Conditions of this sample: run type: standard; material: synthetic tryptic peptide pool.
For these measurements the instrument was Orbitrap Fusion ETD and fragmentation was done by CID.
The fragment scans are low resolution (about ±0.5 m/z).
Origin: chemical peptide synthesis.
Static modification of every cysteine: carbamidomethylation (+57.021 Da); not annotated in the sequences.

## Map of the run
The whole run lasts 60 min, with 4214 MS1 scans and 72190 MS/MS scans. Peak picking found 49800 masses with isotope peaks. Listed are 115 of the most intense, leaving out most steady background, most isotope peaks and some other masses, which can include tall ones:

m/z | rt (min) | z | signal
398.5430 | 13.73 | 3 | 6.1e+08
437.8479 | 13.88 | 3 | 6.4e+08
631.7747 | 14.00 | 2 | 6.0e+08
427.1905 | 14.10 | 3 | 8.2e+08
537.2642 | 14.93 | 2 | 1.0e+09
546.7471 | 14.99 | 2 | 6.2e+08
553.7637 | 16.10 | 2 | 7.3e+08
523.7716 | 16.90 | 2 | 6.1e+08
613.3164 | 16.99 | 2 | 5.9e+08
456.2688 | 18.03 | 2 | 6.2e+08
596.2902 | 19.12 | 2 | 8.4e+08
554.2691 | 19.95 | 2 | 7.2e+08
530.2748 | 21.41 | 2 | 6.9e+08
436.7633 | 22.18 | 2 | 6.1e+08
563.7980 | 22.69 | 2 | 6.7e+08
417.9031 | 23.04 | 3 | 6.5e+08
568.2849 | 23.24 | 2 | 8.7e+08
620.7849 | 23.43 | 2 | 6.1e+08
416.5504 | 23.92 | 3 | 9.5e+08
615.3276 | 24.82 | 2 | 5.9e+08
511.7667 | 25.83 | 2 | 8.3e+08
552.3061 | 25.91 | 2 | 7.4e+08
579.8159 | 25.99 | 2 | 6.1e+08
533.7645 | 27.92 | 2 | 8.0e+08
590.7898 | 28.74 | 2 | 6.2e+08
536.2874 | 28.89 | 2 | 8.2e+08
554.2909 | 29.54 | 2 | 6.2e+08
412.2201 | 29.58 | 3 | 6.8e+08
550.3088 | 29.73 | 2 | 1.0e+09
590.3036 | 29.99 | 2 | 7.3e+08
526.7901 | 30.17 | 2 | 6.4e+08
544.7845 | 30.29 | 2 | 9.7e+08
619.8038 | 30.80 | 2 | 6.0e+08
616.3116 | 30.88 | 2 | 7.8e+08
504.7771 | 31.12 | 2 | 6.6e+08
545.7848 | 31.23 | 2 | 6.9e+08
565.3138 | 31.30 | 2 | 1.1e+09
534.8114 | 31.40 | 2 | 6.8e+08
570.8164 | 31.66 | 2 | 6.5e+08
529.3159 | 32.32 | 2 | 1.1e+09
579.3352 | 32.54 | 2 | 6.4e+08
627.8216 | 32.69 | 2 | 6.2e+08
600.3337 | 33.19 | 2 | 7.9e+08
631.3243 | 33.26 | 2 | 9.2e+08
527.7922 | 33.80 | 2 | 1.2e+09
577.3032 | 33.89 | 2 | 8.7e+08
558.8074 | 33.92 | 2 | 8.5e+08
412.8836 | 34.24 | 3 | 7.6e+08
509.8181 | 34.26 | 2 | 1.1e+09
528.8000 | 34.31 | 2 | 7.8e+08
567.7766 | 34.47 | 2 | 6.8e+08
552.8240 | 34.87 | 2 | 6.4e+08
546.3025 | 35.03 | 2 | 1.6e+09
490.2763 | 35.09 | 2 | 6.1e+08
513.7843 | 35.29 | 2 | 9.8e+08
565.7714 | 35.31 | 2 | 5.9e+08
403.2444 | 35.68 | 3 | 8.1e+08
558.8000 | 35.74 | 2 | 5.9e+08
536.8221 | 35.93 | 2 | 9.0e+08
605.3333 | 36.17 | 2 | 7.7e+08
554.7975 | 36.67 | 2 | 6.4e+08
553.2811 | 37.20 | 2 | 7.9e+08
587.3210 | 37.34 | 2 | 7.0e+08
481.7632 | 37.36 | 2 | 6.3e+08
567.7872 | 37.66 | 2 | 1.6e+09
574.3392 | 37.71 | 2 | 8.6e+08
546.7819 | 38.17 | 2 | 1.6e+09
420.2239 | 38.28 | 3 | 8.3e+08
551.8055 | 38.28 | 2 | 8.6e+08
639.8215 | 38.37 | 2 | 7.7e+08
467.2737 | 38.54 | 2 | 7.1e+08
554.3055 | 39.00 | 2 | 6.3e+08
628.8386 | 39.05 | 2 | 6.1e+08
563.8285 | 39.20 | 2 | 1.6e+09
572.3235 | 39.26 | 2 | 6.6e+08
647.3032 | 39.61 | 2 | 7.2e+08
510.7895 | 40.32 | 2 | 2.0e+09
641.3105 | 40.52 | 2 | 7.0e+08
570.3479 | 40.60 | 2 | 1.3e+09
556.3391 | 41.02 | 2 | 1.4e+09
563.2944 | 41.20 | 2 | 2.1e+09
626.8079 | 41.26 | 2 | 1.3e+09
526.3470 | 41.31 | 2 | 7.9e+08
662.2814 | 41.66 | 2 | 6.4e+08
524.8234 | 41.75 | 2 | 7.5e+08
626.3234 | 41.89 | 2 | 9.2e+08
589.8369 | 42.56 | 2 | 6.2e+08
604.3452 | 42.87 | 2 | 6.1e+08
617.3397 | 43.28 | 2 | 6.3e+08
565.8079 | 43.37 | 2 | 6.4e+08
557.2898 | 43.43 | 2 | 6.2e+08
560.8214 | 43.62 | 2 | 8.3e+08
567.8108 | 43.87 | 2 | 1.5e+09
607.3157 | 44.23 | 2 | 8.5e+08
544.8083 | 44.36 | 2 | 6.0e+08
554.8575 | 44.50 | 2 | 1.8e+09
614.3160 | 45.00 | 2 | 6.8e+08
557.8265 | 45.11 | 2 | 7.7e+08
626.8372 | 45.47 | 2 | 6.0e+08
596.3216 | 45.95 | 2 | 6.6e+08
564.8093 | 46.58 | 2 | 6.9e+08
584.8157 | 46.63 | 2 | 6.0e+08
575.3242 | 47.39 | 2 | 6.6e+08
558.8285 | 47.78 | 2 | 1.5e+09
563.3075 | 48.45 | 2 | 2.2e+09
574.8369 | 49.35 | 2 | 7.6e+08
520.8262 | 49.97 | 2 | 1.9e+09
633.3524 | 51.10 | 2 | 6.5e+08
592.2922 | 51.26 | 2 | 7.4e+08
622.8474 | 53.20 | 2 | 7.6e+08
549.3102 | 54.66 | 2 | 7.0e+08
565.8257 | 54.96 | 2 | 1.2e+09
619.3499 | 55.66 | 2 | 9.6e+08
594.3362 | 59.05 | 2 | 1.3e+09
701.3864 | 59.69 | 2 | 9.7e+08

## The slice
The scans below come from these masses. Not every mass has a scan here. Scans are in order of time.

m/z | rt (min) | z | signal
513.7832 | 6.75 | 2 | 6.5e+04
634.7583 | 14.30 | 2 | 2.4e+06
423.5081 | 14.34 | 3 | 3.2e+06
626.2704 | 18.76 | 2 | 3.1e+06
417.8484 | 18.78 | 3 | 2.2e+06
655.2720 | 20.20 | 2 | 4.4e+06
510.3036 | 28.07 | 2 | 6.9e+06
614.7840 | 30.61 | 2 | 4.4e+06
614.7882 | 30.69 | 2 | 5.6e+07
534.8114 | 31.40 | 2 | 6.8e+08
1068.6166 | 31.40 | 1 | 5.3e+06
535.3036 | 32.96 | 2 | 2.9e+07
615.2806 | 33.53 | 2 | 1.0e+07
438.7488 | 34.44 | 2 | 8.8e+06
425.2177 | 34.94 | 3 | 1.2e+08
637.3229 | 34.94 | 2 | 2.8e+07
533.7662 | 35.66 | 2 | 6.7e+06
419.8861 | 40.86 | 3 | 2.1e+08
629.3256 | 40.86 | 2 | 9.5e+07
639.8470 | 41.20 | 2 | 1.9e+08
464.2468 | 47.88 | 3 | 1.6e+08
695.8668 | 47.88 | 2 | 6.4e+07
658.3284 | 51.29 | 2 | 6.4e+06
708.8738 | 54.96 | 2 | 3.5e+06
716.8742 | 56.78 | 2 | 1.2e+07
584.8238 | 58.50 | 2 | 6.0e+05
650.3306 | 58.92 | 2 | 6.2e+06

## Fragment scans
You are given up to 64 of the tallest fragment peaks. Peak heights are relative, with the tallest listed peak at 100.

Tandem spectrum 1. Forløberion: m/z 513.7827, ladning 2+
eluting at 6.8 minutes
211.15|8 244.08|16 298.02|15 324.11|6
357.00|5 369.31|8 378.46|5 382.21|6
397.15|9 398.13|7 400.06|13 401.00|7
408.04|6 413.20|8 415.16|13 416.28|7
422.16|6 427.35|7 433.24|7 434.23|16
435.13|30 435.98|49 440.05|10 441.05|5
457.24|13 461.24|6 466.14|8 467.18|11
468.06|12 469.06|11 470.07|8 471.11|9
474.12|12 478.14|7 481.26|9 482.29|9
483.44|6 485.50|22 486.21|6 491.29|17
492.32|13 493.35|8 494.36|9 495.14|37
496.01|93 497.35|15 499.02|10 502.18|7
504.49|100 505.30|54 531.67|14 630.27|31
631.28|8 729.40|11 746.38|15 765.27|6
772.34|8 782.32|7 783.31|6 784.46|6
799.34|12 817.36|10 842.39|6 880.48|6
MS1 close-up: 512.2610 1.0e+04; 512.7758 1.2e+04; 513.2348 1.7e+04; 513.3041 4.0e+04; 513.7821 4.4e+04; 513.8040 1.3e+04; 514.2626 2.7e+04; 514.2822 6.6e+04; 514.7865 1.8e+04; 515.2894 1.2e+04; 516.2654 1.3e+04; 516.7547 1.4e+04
Fragment annotation: y4 = 415.16, y6 +SQ = 630.27, y7 +V = 729.40, y8 +L = 842.39, b3 +SPL = 298.02, b4 +V = 397.15, b9 = 880.48, y2-NH3 = 244.08, b5-H2O = 466.14, a4 = 369.31, parent-H2O(2+) = 504.49, y6+i = 631.28
Rank 1: SPLVSQPGNK - favoured

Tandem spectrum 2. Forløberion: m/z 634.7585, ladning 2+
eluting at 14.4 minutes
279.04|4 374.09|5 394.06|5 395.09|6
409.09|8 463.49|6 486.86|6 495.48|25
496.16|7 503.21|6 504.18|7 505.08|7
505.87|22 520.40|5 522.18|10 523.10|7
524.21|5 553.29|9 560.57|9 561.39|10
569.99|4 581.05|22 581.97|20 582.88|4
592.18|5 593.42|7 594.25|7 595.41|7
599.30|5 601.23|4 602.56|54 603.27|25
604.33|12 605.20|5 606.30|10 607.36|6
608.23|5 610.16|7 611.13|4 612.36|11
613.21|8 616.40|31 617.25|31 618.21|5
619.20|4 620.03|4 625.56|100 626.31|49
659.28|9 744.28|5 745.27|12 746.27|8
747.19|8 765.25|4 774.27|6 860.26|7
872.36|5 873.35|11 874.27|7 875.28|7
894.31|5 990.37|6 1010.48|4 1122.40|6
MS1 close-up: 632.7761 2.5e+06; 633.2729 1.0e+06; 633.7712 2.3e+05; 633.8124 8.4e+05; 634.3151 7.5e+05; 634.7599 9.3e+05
Fragment annotation: y3 +M(+15.99)DK = 409.09, y4 +I = 522.18, y5 +H = 659.28, y6 +N(+0.98) = 774.27, y7 +T = 875.28, y9(2+) +DD = 553.29, b2 +YD = 279.04, b3 +D = 394.06, b5 +TN(+0.98) = 610.16, b6 +H = 747.19, b7 +I = 860.26, b9 +M(+15.99)D = 1122.40, b5-H2O = 592.18, parent-H2O(2+) = 625.56
Rank 1: YDDTN(+0.98)HIM(+15.99)DK - probable

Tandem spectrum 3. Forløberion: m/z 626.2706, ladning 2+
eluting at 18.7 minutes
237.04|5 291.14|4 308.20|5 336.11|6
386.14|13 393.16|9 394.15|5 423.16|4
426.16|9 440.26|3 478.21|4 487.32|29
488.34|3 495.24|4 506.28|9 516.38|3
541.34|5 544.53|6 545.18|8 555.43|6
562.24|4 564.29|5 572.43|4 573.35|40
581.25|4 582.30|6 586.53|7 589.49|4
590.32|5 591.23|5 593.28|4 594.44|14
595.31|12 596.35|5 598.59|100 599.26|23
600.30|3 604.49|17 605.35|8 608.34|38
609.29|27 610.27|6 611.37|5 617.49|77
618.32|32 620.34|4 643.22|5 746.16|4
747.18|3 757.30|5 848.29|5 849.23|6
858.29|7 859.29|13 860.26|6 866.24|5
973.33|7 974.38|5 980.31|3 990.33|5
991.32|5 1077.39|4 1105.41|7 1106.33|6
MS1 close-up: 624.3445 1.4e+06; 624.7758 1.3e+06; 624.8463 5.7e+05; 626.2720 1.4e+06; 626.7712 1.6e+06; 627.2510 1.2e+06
Relative to scan 2, this peptide measures about 16.98 Da lighter. Shared peaks include that scan's b3. Shifted by that mass, divided by the ion's charge: scan 2's b9 to 1105.41, y6 to 757.30, y9(2+) to 545.18.
Fragment annotation: y3 +MDK = 393.16, y4 +I = 506.28, y5 +H = 643.22, y6 +N = 757.30, y8(2+) +DT = 487.32, y9(2+) +D = 545.18, b3 +YDD = 394.15, b4 +T = 495.24, b6 +NH = 746.16, b7 +I = 859.29, b8 +M = 990.33, b9 +D = 1105.41, a5 = 581.25, a9 = 1077.39, parent-H2O(2+) = 617.49, b7+i = 860.26, b9+i = 1106.33
Rank 1: YDDTNHIMDK - secure

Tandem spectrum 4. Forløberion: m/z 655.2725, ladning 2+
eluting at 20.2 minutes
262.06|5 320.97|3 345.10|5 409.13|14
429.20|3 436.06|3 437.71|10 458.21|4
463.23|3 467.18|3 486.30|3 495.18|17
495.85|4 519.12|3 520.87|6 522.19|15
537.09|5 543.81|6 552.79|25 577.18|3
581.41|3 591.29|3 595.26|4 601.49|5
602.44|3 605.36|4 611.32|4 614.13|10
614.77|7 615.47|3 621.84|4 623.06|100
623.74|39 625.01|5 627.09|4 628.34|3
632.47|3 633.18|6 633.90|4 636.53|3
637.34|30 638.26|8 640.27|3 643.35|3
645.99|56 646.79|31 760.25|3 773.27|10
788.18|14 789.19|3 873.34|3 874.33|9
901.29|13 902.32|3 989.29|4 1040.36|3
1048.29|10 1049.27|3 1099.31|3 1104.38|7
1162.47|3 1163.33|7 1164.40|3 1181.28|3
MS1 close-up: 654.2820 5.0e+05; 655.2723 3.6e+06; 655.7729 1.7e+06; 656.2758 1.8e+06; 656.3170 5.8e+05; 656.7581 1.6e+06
Relative to scan 2, the neutral mass is about 41.03 Da heavier. Shared peaks include scan 2's y3 and y4. Moved by the same mass: that scan's b6 to 788.18, b7 to 901.29, b9 to 1163.33.
Fragment annotation: y2 +DK = 262.06, y3 +M(+15.99) = 409.13, y4 +I = 522.19, y6 +NH = 773.27, y7 +T = 874.33, y7(2+) = 437.71, y8 +D = 989.29, y8(2+) = 495.18, y9 +D = 1104.38, y9(2+) = 552.79, b2 +(+42.01)-YD = 320.97, b3 +D = 436.06, b4 +T = 537.09, b6 +NH = 788.18, b7 +I = 901.29, b8 +M(+15.99) = 1048.29, b9 +D = 1163.33, b4-H2O = 519.12, b5-H2O = 633.18, a6 = 760.25, a7 = 873.34, parent-H2O(2+) = 645.99, b6+i = 789.19, b7+i = 902.32, b8+i = 1049.27, b9+i = 1164.40
Rank 1: (+42.01)-YDDTNHIM(+15.99)DK - probable

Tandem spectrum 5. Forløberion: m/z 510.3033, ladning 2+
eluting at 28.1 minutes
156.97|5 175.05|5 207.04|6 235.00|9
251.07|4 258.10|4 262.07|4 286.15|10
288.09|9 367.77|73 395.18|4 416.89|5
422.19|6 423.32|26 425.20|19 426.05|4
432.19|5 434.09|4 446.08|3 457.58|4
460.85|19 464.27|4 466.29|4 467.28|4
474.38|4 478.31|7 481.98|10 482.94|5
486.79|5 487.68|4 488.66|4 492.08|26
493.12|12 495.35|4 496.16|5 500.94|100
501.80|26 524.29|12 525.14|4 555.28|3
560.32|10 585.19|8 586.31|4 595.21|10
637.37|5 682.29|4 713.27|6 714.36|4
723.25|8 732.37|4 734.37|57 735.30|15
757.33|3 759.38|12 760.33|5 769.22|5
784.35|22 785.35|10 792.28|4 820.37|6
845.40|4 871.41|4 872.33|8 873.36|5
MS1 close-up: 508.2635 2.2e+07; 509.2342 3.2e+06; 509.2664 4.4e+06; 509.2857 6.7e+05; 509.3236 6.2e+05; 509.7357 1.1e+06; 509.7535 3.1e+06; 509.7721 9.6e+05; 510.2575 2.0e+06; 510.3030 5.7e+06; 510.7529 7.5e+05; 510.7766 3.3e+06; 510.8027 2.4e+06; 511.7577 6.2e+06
Fragment annotation: y1 +R = 175.05, y2 +I = 288.09, y3 +H = 425.20, y4 +V = 524.29, y5 +L = 637.37, y6 +P = 734.37, y6(2+) = 367.77, y7(2+) +E = 432.19, y8(2+) +G = 460.85, b3 +VGE = 286.15, b5 +PL = 496.16, b6 +V = 595.21, b7 +H = 732.37, a3 = 258.10, b8(2+) or y7-H2O(2+) = 423.32, parent-H2O(2+) = 500.94, y3+i = 426.05, y4+i = 525.14, y6+i = 735.30
Rank 1: VGEPLVHIR - secure

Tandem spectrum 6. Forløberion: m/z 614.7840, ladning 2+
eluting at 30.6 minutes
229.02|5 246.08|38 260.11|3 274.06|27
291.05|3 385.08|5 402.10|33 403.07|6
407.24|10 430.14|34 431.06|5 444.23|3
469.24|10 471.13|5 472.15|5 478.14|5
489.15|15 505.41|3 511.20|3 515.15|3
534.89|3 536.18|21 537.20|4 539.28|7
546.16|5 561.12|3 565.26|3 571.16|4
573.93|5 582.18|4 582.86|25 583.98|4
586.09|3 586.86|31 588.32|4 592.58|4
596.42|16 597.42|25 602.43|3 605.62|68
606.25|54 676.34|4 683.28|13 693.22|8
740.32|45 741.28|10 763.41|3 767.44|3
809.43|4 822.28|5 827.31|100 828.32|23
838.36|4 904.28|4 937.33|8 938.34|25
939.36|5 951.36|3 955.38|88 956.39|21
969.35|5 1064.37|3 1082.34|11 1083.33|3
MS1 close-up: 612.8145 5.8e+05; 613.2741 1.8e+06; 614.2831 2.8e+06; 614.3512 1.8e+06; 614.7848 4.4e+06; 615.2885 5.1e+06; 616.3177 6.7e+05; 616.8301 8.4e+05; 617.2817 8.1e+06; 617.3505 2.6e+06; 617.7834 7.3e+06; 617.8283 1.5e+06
Fragment annotation: y2 +LK = 260.11, y3 +M(+15.99) = 407.24, y4 +E = 536.18, y5 +F = 683.28, y6 +G = 740.32, y7 +S = 827.31, y8 +Q = 955.38, y8(2+) = 478.14, b2 +CL = 274.06, b3 +Q = 402.10, b4 +S = 489.15, b5 +G = 546.16, b6 +F = 693.22, b7 +E = 822.28, b8 +M(+15.99) = 969.35, b9 +L = 1082.34, y8-H2O = 937.33, y8-NH3 = 938.34, y8-H2O(2+) = 469.24, b3-NH3 = 385.08, b4-H2O = 471.13, b4-NH3 = 472.15, b8-H2O = 951.36, b9-H2O = 1064.37, a2 = 246.08, parent-H2O(2+) = 605.62, b3+i = 403.07, y4+i = 537.20, y6+i = 741.28, y7+i = 828.32, y8-NH3+i = 939.36, y8+i = 956.39, b9+i = 1083.33
Rank 1: CLQSGFEM(+15.99)LK - probable

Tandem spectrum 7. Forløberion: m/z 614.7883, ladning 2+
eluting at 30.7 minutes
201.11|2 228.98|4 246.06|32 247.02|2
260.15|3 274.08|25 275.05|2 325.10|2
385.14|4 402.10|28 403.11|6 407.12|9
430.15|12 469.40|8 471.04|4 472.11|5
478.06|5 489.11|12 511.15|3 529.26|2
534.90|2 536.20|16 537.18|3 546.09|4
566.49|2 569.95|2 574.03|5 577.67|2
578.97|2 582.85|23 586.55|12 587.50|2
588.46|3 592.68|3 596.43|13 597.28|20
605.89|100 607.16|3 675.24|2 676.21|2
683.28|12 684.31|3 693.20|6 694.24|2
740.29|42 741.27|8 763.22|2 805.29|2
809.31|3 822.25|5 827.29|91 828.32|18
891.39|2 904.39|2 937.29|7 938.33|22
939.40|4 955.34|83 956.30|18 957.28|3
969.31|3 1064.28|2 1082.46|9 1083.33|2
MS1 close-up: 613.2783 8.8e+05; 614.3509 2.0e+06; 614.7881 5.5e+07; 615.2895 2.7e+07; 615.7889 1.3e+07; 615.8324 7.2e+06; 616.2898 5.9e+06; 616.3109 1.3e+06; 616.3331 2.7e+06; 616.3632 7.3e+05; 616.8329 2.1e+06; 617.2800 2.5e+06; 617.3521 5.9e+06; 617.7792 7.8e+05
Same precursor as scan 6 and at about the same time. The peaks in common include scan 6's b9, y2, y3, y4, y5, y6, y7 and y8.
Fragment annotation: y2 +LK = 260.15, y3 +M(+15.99) = 407.12, y4 +E = 536.20, y5 +F = 683.28, y6 +G = 740.29, y7 +S = 827.29, y8 +Q = 955.34, b2 +CL = 274.08, b3 +Q = 402.10, b4 +S = 489.11, b5 +G = 546.09, b6 +F = 693.20, b7 +E = 822.25, b8 +M(+15.99) = 969.31, b9 +L = 1082.46, y7-H2O = 809.31, y8-H2O = 937.29, y8-NH3 = 938.33, b3-NH3 = 385.14, b4-H2O = 471.04, b4-NH3 = 472.11, b6-H2O = 675.24, b6-NH3 = 676.21, b7-NH3 = 805.29, a2 = 246.06, parent-H2O(2+) = 605.89, b3+i = 403.11, y4+i = 537.18, y5+i = 684.31, b6+i = 694.24, y6+i = 741.27, y7+i = 828.32, y8-NH3+i = 939.40, y8+i = 956.30, b9+i = 1083.33
Rank 1: CLQSGFEM(+15.99)LK - secure

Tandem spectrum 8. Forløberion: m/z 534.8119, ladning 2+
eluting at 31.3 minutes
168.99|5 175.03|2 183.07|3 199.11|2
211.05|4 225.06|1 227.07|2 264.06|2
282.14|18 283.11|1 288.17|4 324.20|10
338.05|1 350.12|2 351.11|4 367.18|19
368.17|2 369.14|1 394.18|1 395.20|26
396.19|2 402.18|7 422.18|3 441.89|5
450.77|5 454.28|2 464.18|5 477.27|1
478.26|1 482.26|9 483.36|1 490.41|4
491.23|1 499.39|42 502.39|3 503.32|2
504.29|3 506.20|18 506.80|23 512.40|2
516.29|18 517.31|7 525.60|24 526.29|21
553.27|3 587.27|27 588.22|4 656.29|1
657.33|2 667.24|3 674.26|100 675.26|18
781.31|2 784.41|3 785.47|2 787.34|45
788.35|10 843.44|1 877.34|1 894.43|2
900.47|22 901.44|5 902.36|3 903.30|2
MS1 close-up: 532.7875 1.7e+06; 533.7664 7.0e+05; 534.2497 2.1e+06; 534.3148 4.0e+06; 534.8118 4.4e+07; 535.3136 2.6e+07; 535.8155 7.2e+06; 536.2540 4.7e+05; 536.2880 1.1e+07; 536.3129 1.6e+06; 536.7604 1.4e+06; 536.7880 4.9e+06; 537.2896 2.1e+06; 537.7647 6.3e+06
Fragment annotation: y2 +LR = 288.17, y3 +N = 402.18, y4 +N = 516.29, y5 +A = 587.27, y6 +S = 674.26, y7 +L = 787.34, y8 +L = 900.47, y8(2+) = 450.77, y9(2+) +P = 499.39, b2 +AP = 168.99, b3 +L = 282.14, b4 +L = 395.20, b5 +S = 482.26, b6 +A = 553.27, b7 +N = 667.24, b9 +NL = 894.43, b5-H2O = 464.18, a4 = 367.18, parent-H2O(2+) = 525.60, b4+i = 396.19, b5+i = 483.36, y4+i = 517.31, y5+i = 588.22, y6+i = 675.26, y7+i = 788.35, y8+i = 901.44
Rank 1: APLLSANNLR - secure

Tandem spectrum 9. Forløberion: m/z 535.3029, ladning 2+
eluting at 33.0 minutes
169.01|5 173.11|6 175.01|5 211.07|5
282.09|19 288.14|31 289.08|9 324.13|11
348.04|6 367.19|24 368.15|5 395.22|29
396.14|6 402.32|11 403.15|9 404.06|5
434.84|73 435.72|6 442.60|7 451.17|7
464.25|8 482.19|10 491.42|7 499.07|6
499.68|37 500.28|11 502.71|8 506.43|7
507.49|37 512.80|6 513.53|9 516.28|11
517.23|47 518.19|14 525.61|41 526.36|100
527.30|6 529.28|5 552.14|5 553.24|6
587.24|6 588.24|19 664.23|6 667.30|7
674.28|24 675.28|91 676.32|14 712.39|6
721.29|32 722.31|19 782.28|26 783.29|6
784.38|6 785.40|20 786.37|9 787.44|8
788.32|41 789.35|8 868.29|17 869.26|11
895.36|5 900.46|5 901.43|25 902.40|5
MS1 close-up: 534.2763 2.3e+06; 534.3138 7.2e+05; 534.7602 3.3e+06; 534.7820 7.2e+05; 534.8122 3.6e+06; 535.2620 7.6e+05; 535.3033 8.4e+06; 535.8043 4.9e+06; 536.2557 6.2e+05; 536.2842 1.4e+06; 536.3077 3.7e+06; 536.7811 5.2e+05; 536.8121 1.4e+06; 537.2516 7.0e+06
Against scan 8, the neutral mass is about 0.98 Da heavier. The peaks in common include scan 8's b3, b4, b5, b6, b7, y2, y8(2+) and y9(2+).
Fragment annotation: y1 +R = 175.01, y2 +L = 288.14, y3 +N(+0.98) = 403.15, y4 +N = 517.23, y5 +A = 588.24, y6 +S = 675.28, y7 +L = 788.32, y8 +L = 901.43, y8(2+) = 451.17, y9(2+) +P = 499.68, b2 +AP = 169.01, b3 +L = 282.09, b4 +L = 395.22, b5 +S = 482.19, b6 +A = 553.24, b7 +N = 667.30, b8 +N(+0.98) = 782.28, b9 +L = 895.36, b5-H2O = 464.25, a4 = 367.19, parent-H2O(2+) = 526.36, b4+i = 396.14, y4+i = 518.19, y6+i = 676.32, b8+i = 783.29, y7+i = 789.35, y8+i = 902.40
Rank 1: APLLSANN(+0.98)LR - probable; or APLLSAN(+0.98)NLR - outside chance
The fragments leave the site open.

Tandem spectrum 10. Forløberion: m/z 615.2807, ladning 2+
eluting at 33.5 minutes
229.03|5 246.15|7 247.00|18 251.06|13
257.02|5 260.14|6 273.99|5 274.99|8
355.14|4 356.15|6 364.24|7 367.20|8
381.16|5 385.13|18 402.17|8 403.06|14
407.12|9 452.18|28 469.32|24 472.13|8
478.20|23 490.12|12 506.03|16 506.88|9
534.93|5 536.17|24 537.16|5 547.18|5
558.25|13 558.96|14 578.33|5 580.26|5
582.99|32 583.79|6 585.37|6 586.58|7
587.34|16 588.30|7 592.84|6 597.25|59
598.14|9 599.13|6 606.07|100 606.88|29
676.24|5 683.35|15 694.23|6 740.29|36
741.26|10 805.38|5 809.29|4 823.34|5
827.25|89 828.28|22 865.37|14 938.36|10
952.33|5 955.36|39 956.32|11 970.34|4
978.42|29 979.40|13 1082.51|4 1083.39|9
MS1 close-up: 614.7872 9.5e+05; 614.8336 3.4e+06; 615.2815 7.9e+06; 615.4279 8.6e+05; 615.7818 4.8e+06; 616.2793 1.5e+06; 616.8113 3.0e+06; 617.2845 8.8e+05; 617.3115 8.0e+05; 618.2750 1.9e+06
Relative to scan 7, the neutral mass is about 0.98 Da heavier. Recurring here: scan 7's b2, y2, y3, y4, y5, y6 and y7.
Fragment annotation: y2 +LK = 260.14, y3 +M(+15.99) = 407.12, y4 +E = 536.17, y5 +F = 683.35, y6 +G = 740.29, y7 +S = 827.25, y8 +Q(+0.98) = 956.32, b2 +CL = 273.99, b3 +Q(+0.98) = 403.06, b4 +S = 490.12, b5 +G = 547.18, b6 +F = 694.23, b7 +E = 823.34, b8 +M(+15.99) = 970.34, b9 +L = 1083.39, y7-H2O = 809.29, y8-H2O = 938.36, b2-NH3 = 257.02, b3-H2O = 385.13, b4-H2O = 472.13, b6-H2O = 676.24, b7-H2O = 805.38, b8-H2O = 952.33, a2 = 246.15, parent-H2O(2+) = 606.07, y4+i = 537.16, y6+i = 741.26, y7+i = 828.28
Rank 1: CLQ(+0.98)SGFEM(+15.99)LK - uncertain

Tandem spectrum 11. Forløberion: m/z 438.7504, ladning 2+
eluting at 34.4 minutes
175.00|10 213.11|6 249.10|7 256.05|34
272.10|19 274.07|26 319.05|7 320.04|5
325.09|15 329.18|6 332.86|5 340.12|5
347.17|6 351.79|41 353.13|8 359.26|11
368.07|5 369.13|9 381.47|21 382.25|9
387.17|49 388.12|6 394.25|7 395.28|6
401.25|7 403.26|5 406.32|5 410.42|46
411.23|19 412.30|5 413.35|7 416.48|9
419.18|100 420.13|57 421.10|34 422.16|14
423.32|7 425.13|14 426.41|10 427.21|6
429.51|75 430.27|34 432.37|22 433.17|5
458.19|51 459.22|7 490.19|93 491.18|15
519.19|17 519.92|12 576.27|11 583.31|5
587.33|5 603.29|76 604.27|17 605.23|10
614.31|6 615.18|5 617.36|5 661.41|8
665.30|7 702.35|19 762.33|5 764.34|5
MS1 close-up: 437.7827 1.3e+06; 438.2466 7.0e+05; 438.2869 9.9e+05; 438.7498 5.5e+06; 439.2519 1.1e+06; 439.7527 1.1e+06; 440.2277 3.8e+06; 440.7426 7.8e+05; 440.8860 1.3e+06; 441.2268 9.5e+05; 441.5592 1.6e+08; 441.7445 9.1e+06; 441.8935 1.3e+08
Fragment annotation: y2 +PR = 272.10, y3 +F = 419.18, y4 +A = 490.19, y5 +L = 603.29, y6(2+) +V = 351.79, b3 +SSV = 274.07, b4 +L = 387.17, b5 +A = 458.19, y3-H2O = 401.25, b3-H2O = 256.05, b4-H2O = 369.13, b6-H2O = 587.33, b2 or y1 = 175.00, y6 or b7 = 702.35, parent-H2O(2+) = 429.51, b4+i = 388.12, b5+i = 459.22, y4+i = 491.18, y5+i = 604.27
Rank 1: SSVLAFPR - secure

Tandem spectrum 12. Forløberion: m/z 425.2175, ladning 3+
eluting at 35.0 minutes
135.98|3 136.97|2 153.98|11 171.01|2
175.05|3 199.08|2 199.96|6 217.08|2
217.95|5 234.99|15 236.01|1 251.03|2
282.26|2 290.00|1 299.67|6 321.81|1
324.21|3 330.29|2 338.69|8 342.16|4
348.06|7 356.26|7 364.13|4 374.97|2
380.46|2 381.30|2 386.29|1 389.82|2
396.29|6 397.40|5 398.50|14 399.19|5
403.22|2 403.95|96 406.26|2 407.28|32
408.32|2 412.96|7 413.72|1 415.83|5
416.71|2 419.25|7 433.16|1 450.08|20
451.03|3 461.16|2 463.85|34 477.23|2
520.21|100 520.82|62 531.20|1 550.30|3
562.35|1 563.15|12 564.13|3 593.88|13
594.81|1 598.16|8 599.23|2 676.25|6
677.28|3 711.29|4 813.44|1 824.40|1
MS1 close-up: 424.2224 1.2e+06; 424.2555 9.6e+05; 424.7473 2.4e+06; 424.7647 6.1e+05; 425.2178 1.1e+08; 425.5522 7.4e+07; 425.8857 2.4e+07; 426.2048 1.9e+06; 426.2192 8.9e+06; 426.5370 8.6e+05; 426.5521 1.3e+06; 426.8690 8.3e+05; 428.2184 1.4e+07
Fragment annotation: y1 +R = 175.05, y3 +CD = 450.08, y4 +L = 563.15, y5 +L = 676.25, y5(2+) = 338.69, y6(2+) +H = 407.28, y7(2+) +L = 463.85, y8(2+) +I = 520.21, y9(2+) +M(+15.99) = 593.88, b2 +SM(+15.99) = 234.99, b3 +I = 348.06, b5 +LH = 598.16, b5(2+) = 299.67, b6 +L = 711.29, b6(2+) = 356.26, b7 +L = 824.40, b9(2+) +CD = 550.30, b7-H2O(2+) = 403.95, y6-H2O(2+) or y6-NH3(2+) = 398.50, y3+i = 451.03, y4+i = 564.13, b5+i = 599.23, y5+i = 677.28
Rank 1: SM(+15.99)ILHLLCDR - secure

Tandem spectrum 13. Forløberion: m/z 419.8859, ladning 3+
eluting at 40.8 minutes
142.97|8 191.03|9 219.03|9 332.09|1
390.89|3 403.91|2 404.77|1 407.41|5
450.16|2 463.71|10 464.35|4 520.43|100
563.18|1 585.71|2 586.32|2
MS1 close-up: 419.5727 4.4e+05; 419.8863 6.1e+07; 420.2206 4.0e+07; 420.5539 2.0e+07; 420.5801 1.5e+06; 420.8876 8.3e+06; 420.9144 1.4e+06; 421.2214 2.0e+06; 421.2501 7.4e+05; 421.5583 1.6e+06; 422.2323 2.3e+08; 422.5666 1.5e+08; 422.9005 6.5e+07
Relative to scan 12, this peptide measures about 15.99 Da lighter. Shared peaks include scan 12's y3, y4, y6(2+), y7(2+) and y8(2+). Moved by the same mass, divided by the ion's charge: that scan's b2 to 219.03, b3 to 332.09, y9(2+) to 585.71.
Fragment annotation: y3 +CDR = 450.16, y4 +L = 563.18, y6(2+) +HL = 407.41, y7(2+) +L = 463.71, y8(2+) +I = 520.43, y9(2+) +M = 585.71, y9(3+) = 390.89, b2 +SM = 219.03, b3 +I = 332.09, a2 = 191.03
Rank 1: SMILHLLCDR - secure

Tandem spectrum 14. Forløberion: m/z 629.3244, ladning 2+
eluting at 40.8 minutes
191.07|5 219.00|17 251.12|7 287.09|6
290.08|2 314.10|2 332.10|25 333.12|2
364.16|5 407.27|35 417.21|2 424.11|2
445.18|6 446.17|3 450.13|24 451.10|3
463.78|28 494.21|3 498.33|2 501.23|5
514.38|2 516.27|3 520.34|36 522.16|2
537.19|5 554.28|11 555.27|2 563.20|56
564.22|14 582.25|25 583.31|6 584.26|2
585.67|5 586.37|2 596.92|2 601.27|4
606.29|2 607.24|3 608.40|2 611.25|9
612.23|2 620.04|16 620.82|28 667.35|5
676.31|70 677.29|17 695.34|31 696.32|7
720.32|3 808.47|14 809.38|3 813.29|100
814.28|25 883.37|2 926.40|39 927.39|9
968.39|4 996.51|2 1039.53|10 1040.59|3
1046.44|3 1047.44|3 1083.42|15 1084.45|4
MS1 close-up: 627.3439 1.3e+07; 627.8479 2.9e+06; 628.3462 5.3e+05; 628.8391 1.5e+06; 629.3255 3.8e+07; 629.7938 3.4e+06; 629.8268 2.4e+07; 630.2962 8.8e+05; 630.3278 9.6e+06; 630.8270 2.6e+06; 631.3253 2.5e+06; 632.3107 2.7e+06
Same neutral mass as scan 13, in a different charge state and at about the same time. Recurring here: that scan's b2, b3, y3, y4, y6(2+), y7(2+) and y8(2+).
Fragment annotation: y2 +DR = 290.08, y3 +C = 450.13, y4 +L = 563.20, y5 +L = 676.31, y6 +H = 813.29, y6(2+) = 407.27, y7 +L = 926.40, y7(2+) = 463.78, y8 +I = 1039.53, y8(2+) = 520.34, b2 +SM = 219.00, b3 +I = 332.10, b4 +L = 445.18, b5 +H = 582.25, b6 +L = 695.34, b7 +L = 808.47, b8 +C = 968.39, b9 +D = 1083.42, b3-H2O = 314.10, a2 = 191.07, a4 = 417.21, a5 = 554.28, a6 = 667.35, parent-H2O(2+) = 620.04, y3+i = 451.10, b5+i = 583.31, b6+i = 696.32, b7+i = 809.38, y6+i = 814.28, y7+i = 927.39, y8+i = 1040.59, b9+i = 1084.45
Rank 1: SMILHLLCDR - secure

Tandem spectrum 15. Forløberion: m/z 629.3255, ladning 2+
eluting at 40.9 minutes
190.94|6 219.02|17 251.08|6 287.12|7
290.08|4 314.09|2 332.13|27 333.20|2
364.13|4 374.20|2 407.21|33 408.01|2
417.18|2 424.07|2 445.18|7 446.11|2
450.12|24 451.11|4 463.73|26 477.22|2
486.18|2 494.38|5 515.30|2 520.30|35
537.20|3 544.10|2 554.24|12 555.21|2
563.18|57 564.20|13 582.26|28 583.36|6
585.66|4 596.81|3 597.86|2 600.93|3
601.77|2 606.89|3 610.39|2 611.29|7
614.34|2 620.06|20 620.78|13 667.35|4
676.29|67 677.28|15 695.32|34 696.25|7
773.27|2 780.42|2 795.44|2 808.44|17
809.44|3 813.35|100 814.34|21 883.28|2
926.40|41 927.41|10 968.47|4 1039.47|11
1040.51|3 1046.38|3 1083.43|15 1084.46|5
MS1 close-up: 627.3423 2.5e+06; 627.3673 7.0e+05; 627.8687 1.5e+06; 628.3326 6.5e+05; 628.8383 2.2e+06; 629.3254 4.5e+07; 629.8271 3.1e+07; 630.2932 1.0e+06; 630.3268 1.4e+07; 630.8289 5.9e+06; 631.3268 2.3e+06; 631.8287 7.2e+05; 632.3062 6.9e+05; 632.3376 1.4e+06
The same neutral mass as scan 13, in a different charge state and at about the same time. The peaks in common include scan 13's b2, b3, y3, y4, y6(2+), y7(2+) and y8(2+).
Fragment annotation: y2 +DR = 290.08, y3 +C = 450.12, y4 +L = 563.18, y5 +L = 676.29, y6 +H = 813.35, y6(2+) = 407.21, y7 +L = 926.40, y7(2+) = 463.73, y8 +I = 1039.47, y8(2+) = 520.30, b2 +SM = 219.02, b3 +I = 332.13, b4 +L = 445.18, b5 +H = 582.26, b6 +L = 695.32, b7 +L = 808.44, b8 +C = 968.47, b9 +D = 1083.43, b3-H2O = 314.09, a2 = 190.94, a4 = 417.18, a5 = 554.24, a6 = 667.35, a7 = 780.42, parent-H2O(2+) = 620.06, b4+i = 446.11, y3+i = 451.11, b5+i = 583.36, b6+i = 696.25, b7+i = 809.44, y6+i = 814.34, y7+i = 927.41, y8+i = 1040.51, b9+i = 1084.46
Rank 1: SMILHLLCDR - secure

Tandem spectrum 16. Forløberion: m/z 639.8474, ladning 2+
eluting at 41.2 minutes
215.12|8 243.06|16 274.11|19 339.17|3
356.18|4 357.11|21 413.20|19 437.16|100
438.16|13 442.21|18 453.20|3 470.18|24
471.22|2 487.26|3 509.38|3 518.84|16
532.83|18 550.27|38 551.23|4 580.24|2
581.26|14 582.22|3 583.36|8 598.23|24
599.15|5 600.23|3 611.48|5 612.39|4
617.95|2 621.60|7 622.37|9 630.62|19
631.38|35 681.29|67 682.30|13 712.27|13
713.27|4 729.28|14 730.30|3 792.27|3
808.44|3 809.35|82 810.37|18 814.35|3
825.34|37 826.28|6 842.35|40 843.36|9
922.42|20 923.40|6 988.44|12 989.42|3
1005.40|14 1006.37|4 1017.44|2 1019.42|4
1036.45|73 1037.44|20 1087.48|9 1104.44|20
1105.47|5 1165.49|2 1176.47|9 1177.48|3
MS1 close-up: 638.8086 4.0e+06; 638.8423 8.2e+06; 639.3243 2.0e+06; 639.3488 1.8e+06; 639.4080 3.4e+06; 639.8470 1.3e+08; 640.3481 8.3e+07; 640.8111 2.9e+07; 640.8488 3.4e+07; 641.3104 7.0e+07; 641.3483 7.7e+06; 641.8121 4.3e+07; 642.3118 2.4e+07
Fragment annotation: y2 +VR = 274.11, y3 +Y = 437.16, y4 +L = 550.27, y5 +M = 681.29, y6 +Q = 809.35, y7 +L = 922.42, y8 +N = 1036.45, y8(2+) = 518.84, y9 +E = 1165.49, y9(2+) = 583.36, b2 +LE = 243.06, b3 +N = 357.11, b4 +L = 470.18, b5 +Q = 598.23, b6 +M = 729.28, b7 +L = 842.35, b8 +Y = 1005.40, b9 +V = 1104.44, y6-NH3 = 792.27, y8-NH3 = 1019.42, b3-H2O = 339.17, b4-NH3 = 453.20, b5-H2O = 580.24, b5-NH3 = 581.26, b6-NH3 = 712.27, b7-NH3 = 825.34, b8-NH3 = 988.44, b9-NH3 = 1087.48, a2 = 215.12, a4 = 442.21, a7 = 814.35, parent-H2O(2+) = 630.62, y3+i = 438.16, b4+i = 471.22, y4+i = 551.23, b5-NH3+i = 582.22, b5+i = 599.15, y5+i = 682.30, b6-NH3+i = 713.27, b6+i = 730.30, y6+i = 810.37, b7-NH3+i = 826.28, b7+i = 843.36, y7+i = 923.40, b8-NH3+i = 989.42, b8+i = 1006.37, y8+i = 1037.44, b9+i = 1105.47
Rank 1: LENLQMLYVR - secure

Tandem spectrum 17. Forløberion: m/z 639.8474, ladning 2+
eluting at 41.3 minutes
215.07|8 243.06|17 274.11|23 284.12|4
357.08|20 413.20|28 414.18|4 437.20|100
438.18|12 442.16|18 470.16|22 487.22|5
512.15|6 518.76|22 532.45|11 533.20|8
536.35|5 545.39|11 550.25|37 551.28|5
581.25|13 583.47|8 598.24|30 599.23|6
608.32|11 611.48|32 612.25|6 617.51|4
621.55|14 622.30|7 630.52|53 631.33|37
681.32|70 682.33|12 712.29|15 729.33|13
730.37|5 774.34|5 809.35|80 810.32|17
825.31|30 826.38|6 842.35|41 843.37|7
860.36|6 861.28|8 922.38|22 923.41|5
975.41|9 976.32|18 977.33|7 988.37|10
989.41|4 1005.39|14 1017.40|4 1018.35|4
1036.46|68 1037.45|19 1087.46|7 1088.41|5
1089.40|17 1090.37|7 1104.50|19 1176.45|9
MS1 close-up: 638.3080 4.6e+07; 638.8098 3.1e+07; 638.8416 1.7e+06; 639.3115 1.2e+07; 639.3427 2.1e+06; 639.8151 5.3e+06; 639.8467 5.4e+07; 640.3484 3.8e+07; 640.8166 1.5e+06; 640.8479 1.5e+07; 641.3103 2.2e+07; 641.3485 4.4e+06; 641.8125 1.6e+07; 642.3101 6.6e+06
The same precursor as scan 16 and at about the same time. The peaks in common include scan 16's y3, y4, y5, y6, y7, y8, y8(2+) and y9(2+).
Fragment annotation: y2 +VR = 274.11, y3 +Y = 437.20, y4 +L = 550.25, y5 +M = 681.32, y6 +Q = 809.35, y7 +L = 922.38, y8 +N = 1036.46, y8(2+) = 518.76, y9(2+) +E = 583.47, b2 +LE = 243.06, b3 +N = 357.08, b4 +L = 470.16, b5 +Q = 598.24, b6 +M = 729.33, b7 +L = 842.35, b8 +Y = 1005.39, b9 +V = 1104.50, y4-NH3 = 533.20, b5-NH3 = 581.25, b6-NH3 = 712.29, b7-NH3 = 825.31, b8-NH3 = 988.37, b9-NH3 = 1087.46, a2 = 215.07, a4 = 442.16, parent-H2O(2+) = 630.52, y3+i = 438.18, y4+i = 551.28, b5+i = 599.23, y5+i = 682.33, b6+i = 730.37, y6+i = 810.32, b7-NH3+i = 826.38, b7+i = 843.37, y7+i = 923.41, b8-NH3+i = 989.41, y8+i = 1037.45, b9-NH3+i = 1088.41
Rank 1: LENLQMLYVR - secure

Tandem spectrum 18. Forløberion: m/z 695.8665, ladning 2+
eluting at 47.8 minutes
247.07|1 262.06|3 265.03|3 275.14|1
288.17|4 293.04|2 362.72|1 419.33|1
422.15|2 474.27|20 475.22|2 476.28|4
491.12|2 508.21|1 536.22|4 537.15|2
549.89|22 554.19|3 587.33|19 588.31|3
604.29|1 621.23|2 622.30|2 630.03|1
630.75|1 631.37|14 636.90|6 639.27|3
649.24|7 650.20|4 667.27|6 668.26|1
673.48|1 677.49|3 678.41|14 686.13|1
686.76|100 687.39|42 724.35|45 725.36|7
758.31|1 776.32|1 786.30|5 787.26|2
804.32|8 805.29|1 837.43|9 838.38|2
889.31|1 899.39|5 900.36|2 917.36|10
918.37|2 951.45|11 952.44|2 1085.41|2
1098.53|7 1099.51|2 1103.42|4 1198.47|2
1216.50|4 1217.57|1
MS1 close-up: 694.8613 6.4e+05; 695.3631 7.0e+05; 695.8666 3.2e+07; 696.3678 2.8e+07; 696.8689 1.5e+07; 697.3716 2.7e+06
Fragment annotation: y2 +LR = 288.17, y3 +W = 474.27, y4 +L = 587.33, y5 +H = 724.35, y6 +I = 837.43, y7 +N = 951.45, y7(2+) = 476.28, y8 +F = 1098.53, y8(2+) = 549.89, y9(2+) +Y = 631.37, b4 = 554.19, b5 +I = 667.27, b6 +H = 804.32, b7 +L = 917.36, b8 +W = 1103.42, b9 +L = 1216.50, b4-H2O = 536.22, b5-H2O = 649.24, b6-H2O = 786.30, b7-H2O = 899.39, b8-H2O = 1085.41, b9-H2O = 1198.47, a2 = 265.03, a5 = 639.27, parent-H2O(2+) = 686.76, y3+i = 475.22, y4+i = 588.31, b5+i = 668.26, y5+i = 725.36, b6+i = 805.29, y6+i = 838.38, b7+i = 918.37, y7+i = 952.44, y8+i = 1099.51, b9+i = 1217.57
Rank 1: EYFNIHLWLR - secure

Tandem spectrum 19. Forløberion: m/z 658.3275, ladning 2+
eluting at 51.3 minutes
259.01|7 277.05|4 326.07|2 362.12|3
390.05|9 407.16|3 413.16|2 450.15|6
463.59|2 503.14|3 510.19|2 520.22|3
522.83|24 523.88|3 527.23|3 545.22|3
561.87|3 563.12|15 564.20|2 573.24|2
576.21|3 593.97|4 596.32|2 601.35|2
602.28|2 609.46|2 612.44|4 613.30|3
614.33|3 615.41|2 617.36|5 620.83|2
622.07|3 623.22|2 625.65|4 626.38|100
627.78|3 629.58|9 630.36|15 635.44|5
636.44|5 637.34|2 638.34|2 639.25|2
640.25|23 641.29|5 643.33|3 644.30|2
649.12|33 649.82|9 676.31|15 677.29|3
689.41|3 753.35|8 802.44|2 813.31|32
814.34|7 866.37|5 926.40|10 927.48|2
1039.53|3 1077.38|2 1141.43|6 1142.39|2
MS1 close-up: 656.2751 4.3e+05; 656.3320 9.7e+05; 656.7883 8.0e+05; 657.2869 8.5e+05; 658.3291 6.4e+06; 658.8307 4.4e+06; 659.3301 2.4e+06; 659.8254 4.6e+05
Relative to scan 12, the neutral mass is about 42.01 Da heavier. Shared peaks include scan 12's y3, y4, y5, y6(2+) and y8(2+). Shifted by that mass: scan 12's b2 to 277.05, b3 to 390.05, b5 to 640.25, b6 to 753.35, b7 to 866.37.
Fragment annotation: y3 +CDR = 450.15, y4 +L = 563.12, y5 +L = 676.31, y6 +H = 813.31, y6(2+) = 407.16, y7 +L = 926.40, y8 +I = 1039.53, y8(2+) = 520.22, b2 +(+42.01)-SM(+15.99) = 277.05, b3 +I = 390.05, b4 +L = 503.14, b5 +H = 640.25, b6 +L = 753.35, b7 +L = 866.37, b9 +CD = 1141.43, y4-H2O = 545.22, b2-H2O = 259.01, a3 = 362.12, parent-H2O(2+) = 649.12, y4+i = 564.20, b5+i = 641.29, y5+i = 677.29, y6+i = 814.34, y7+i = 927.48, b9+i = 1142.39
Rank 1: (+42.01)-SM(+15.99)ILHLLCDR - probable

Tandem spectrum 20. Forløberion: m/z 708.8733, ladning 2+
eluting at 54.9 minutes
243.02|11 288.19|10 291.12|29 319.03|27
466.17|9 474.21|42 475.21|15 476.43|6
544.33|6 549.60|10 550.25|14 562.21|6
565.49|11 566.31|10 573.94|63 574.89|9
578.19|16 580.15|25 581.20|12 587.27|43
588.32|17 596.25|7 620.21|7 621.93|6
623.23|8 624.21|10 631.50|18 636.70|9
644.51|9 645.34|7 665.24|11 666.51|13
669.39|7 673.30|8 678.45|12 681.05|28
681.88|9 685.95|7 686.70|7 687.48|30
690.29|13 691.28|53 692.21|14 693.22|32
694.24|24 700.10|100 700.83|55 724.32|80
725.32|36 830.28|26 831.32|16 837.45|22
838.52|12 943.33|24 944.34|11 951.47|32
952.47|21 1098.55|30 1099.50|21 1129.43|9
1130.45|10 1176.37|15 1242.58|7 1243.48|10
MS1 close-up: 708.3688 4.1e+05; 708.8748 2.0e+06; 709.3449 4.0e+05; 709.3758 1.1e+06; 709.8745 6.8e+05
Compared with scan 18, this peptide measures about 26.01 Da heavier. The peaks in common include scan 18's y2, y3, y4, y5, y6, y7, y8 and y9(2+). Shifted by that mass: that scan's b4 to 580.15, b5 to 693.22, b6 to 830.28, b7 to 943.33, b8 to 1129.43.
Fragment annotation: y2 +LR = 288.19, y3 +W = 474.21, y4 +L = 587.27, y5 +H = 724.32, y6 +I = 837.45, y7 +N = 951.47, y8 +F = 1098.55, y9(2+) +Y = 631.50, b2 +(+26.02)-EY = 319.03, b3 +F = 466.17, b4 +N = 580.15, b5 +I = 693.22, b6 +H = 830.28, b7 +L = 943.33, b8 +W = 1129.43, b9 +L = 1242.58, b9(2+) = 621.93, b4-H2O = 562.21, a2 = 291.12, a5 = 665.24, parent-H2O(2+) = 700.10, parent-NH3(2+) = 700.83, y3+i = 475.21, b4+i = 581.20, y4+i = 588.32, y5+i = 725.32, b6+i = 831.32, y6+i = 838.52, b7+i = 944.34, y7+i = 952.47, y8+i = 1099.50
Rank 1: (+26.02)-EYFNIHLWLR - probable

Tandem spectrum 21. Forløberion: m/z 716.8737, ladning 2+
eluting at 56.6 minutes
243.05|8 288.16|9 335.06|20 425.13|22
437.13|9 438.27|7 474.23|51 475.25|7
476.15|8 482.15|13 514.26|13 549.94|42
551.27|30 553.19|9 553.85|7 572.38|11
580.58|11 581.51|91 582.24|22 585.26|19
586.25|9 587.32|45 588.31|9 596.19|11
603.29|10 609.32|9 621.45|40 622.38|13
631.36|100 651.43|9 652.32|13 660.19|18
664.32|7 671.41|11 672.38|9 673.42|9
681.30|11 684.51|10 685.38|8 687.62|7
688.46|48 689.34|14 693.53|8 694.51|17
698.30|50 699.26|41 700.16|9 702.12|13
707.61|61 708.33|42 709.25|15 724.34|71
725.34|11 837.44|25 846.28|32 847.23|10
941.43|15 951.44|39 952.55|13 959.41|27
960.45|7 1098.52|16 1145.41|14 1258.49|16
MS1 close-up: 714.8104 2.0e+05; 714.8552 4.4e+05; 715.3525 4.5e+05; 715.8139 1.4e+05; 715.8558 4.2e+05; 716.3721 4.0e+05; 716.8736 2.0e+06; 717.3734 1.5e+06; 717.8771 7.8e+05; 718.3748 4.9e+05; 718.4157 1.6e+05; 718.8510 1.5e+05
Compared with scan 18, this peptide measures about 42.01 Da heavier. Shared peaks include scan 18's y4, y5, y6, y7, y7(2+), y8, y8(2+) and y9(2+). Moved by the same mass: that scan's b4 to 596.19, b6 to 846.28, b7 to 959.41, b8 to 1145.41, b9 to 1258.49.
Fragment annotation: y2 +LR = 288.16, y3 +W = 474.23, y4 +L = 587.32, y5 +H = 724.34, y6 +I = 837.44, y7 +N = 951.44, y7(2+) = 476.15, y8 +F = 1098.52, y8(2+) = 549.94, y9(2+) +Y = 631.36, b2 +(+42.01)-EY = 335.06, b3 +F = 482.15, b4 +N = 596.19, b6 +IH = 846.28, b7 +L = 959.41, b8 +W = 1145.41, b9 +L = 1258.49, b7-H2O = 941.43, a5 = 681.30, parent-H2O(2+) = 707.61, y3+i = 475.25, y4+i = 588.31, y5+i = 725.34, b6+i = 847.23, y7+i = 952.55, b7+i = 960.45
Rank 1: (+42.01)-EYFNIHLWLR - probable

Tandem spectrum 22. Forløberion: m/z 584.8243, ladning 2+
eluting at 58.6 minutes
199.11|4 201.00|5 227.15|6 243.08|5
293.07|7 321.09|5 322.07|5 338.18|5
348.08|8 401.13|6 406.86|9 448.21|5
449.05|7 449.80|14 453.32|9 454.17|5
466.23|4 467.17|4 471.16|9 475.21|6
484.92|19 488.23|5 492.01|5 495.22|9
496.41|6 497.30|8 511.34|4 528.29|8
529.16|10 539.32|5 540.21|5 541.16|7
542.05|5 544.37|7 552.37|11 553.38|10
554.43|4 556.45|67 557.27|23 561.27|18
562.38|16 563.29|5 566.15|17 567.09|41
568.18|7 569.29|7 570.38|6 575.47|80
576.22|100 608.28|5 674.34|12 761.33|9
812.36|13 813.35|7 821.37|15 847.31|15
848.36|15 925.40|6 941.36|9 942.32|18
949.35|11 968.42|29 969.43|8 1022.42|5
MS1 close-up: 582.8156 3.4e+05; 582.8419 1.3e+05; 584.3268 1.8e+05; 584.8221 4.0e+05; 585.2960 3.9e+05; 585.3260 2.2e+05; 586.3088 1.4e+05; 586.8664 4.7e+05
Fragment annotation: none made
Rank 1: no peptide assigned

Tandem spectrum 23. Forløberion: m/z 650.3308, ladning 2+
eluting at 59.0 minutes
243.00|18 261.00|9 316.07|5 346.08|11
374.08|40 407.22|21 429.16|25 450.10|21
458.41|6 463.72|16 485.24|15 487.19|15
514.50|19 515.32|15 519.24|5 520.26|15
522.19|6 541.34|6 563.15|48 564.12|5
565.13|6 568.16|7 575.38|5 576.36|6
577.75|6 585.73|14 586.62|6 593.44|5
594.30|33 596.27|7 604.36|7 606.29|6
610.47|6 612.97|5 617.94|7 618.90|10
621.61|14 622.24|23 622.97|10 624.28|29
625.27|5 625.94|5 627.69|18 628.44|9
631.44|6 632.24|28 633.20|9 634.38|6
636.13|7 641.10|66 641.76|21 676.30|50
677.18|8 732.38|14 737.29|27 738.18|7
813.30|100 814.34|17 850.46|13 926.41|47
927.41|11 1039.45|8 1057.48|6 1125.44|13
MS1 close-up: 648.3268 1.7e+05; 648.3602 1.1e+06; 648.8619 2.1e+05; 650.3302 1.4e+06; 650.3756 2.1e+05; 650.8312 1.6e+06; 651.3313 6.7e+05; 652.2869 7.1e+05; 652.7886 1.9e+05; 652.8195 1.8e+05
Relative to scan 19, this peptide measures about 15.99 Da lighter. The peaks in common include scan 19's y3, y4, y5, y6, y6(2+), y7, y8 and y8(2+). Shifted by that mass: that scan's b2 to 261.00, b3 to 374.08, b4 to 487.19, b5 to 624.28, b6 to 737.29.
Fragment annotation: y3 +CDR = 450.10, y4 +L = 563.15, y5 +L = 676.30, y6 +H = 813.30, y6(2+) = 407.22, y7 +L = 926.41, y7(2+) = 463.72, y8 +I = 1039.45, y8(2+) = 520.26, y9(2+) +M = 585.73, b2 +(+42.01)-SM = 261.00, b3 +I = 374.08, b4 +L = 487.19, b5 +H = 624.28, b6 +L = 737.29, b7 +L = 850.46, b9 +CD = 1125.44, b2-H2O = 243.00, b5-H2O = 606.29, a3 = 346.08, a5 = 596.27, parent-H2O(2+) = 641.10, y4+i = 564.12, b5+i = 625.27, y5+i = 677.18, b6+i = 738.18, y6+i = 814.34, y7+i = 927.41
Rank 1: (+42.01)-SMILHLLCDR - probable

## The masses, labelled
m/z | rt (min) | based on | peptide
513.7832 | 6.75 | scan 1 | SPLVSQPGNK (uncertain)
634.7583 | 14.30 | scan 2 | YDDTN(+0.98)HIM(+15.99)DK
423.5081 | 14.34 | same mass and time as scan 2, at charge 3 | YDDTN(+0.98)HIM(+15.99)DK
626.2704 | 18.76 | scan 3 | YDDTNHIMDK
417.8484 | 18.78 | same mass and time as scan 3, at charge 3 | YDDTNHIMDK
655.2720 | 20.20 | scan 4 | (+42.01)-YDDTNHIM(+15.99)DK
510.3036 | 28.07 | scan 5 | VGEPLVHIR
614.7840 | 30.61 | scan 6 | CLQSGFEM(+15.99)LK
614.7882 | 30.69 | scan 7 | CLQSGFEM(+15.99)LK
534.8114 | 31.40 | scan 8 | APLLSANNLR
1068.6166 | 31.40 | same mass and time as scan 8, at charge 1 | APLLSANNLR
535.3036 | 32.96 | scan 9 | APLLSANN(+0.98)LR (site uncertain)
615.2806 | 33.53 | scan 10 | CLQ(+0.98)SGFEM(+15.99)LK (uncertain)
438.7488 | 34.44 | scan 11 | SSVLAFPR
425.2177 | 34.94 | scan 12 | SM(+15.99)ILHLLCDR
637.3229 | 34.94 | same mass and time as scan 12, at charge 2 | SM(+15.99)ILHLLCDR
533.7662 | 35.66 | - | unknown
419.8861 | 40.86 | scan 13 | SMILHLLCDR
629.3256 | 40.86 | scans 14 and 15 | SMILHLLCDR
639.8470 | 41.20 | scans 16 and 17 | LENLQMLYVR
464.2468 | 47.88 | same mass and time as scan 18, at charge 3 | EYFNIHLWLR
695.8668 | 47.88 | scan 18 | EYFNIHLWLR
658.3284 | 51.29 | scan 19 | (+42.01)-SM(+15.99)ILHLLCDR
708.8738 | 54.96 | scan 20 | (+26.02)-EYFNIHLWLR
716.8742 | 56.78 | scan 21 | (+42.01)-EYFNIHLWLR
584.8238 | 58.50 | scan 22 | unknown
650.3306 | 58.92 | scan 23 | (+42.01)-SMILHLLCDR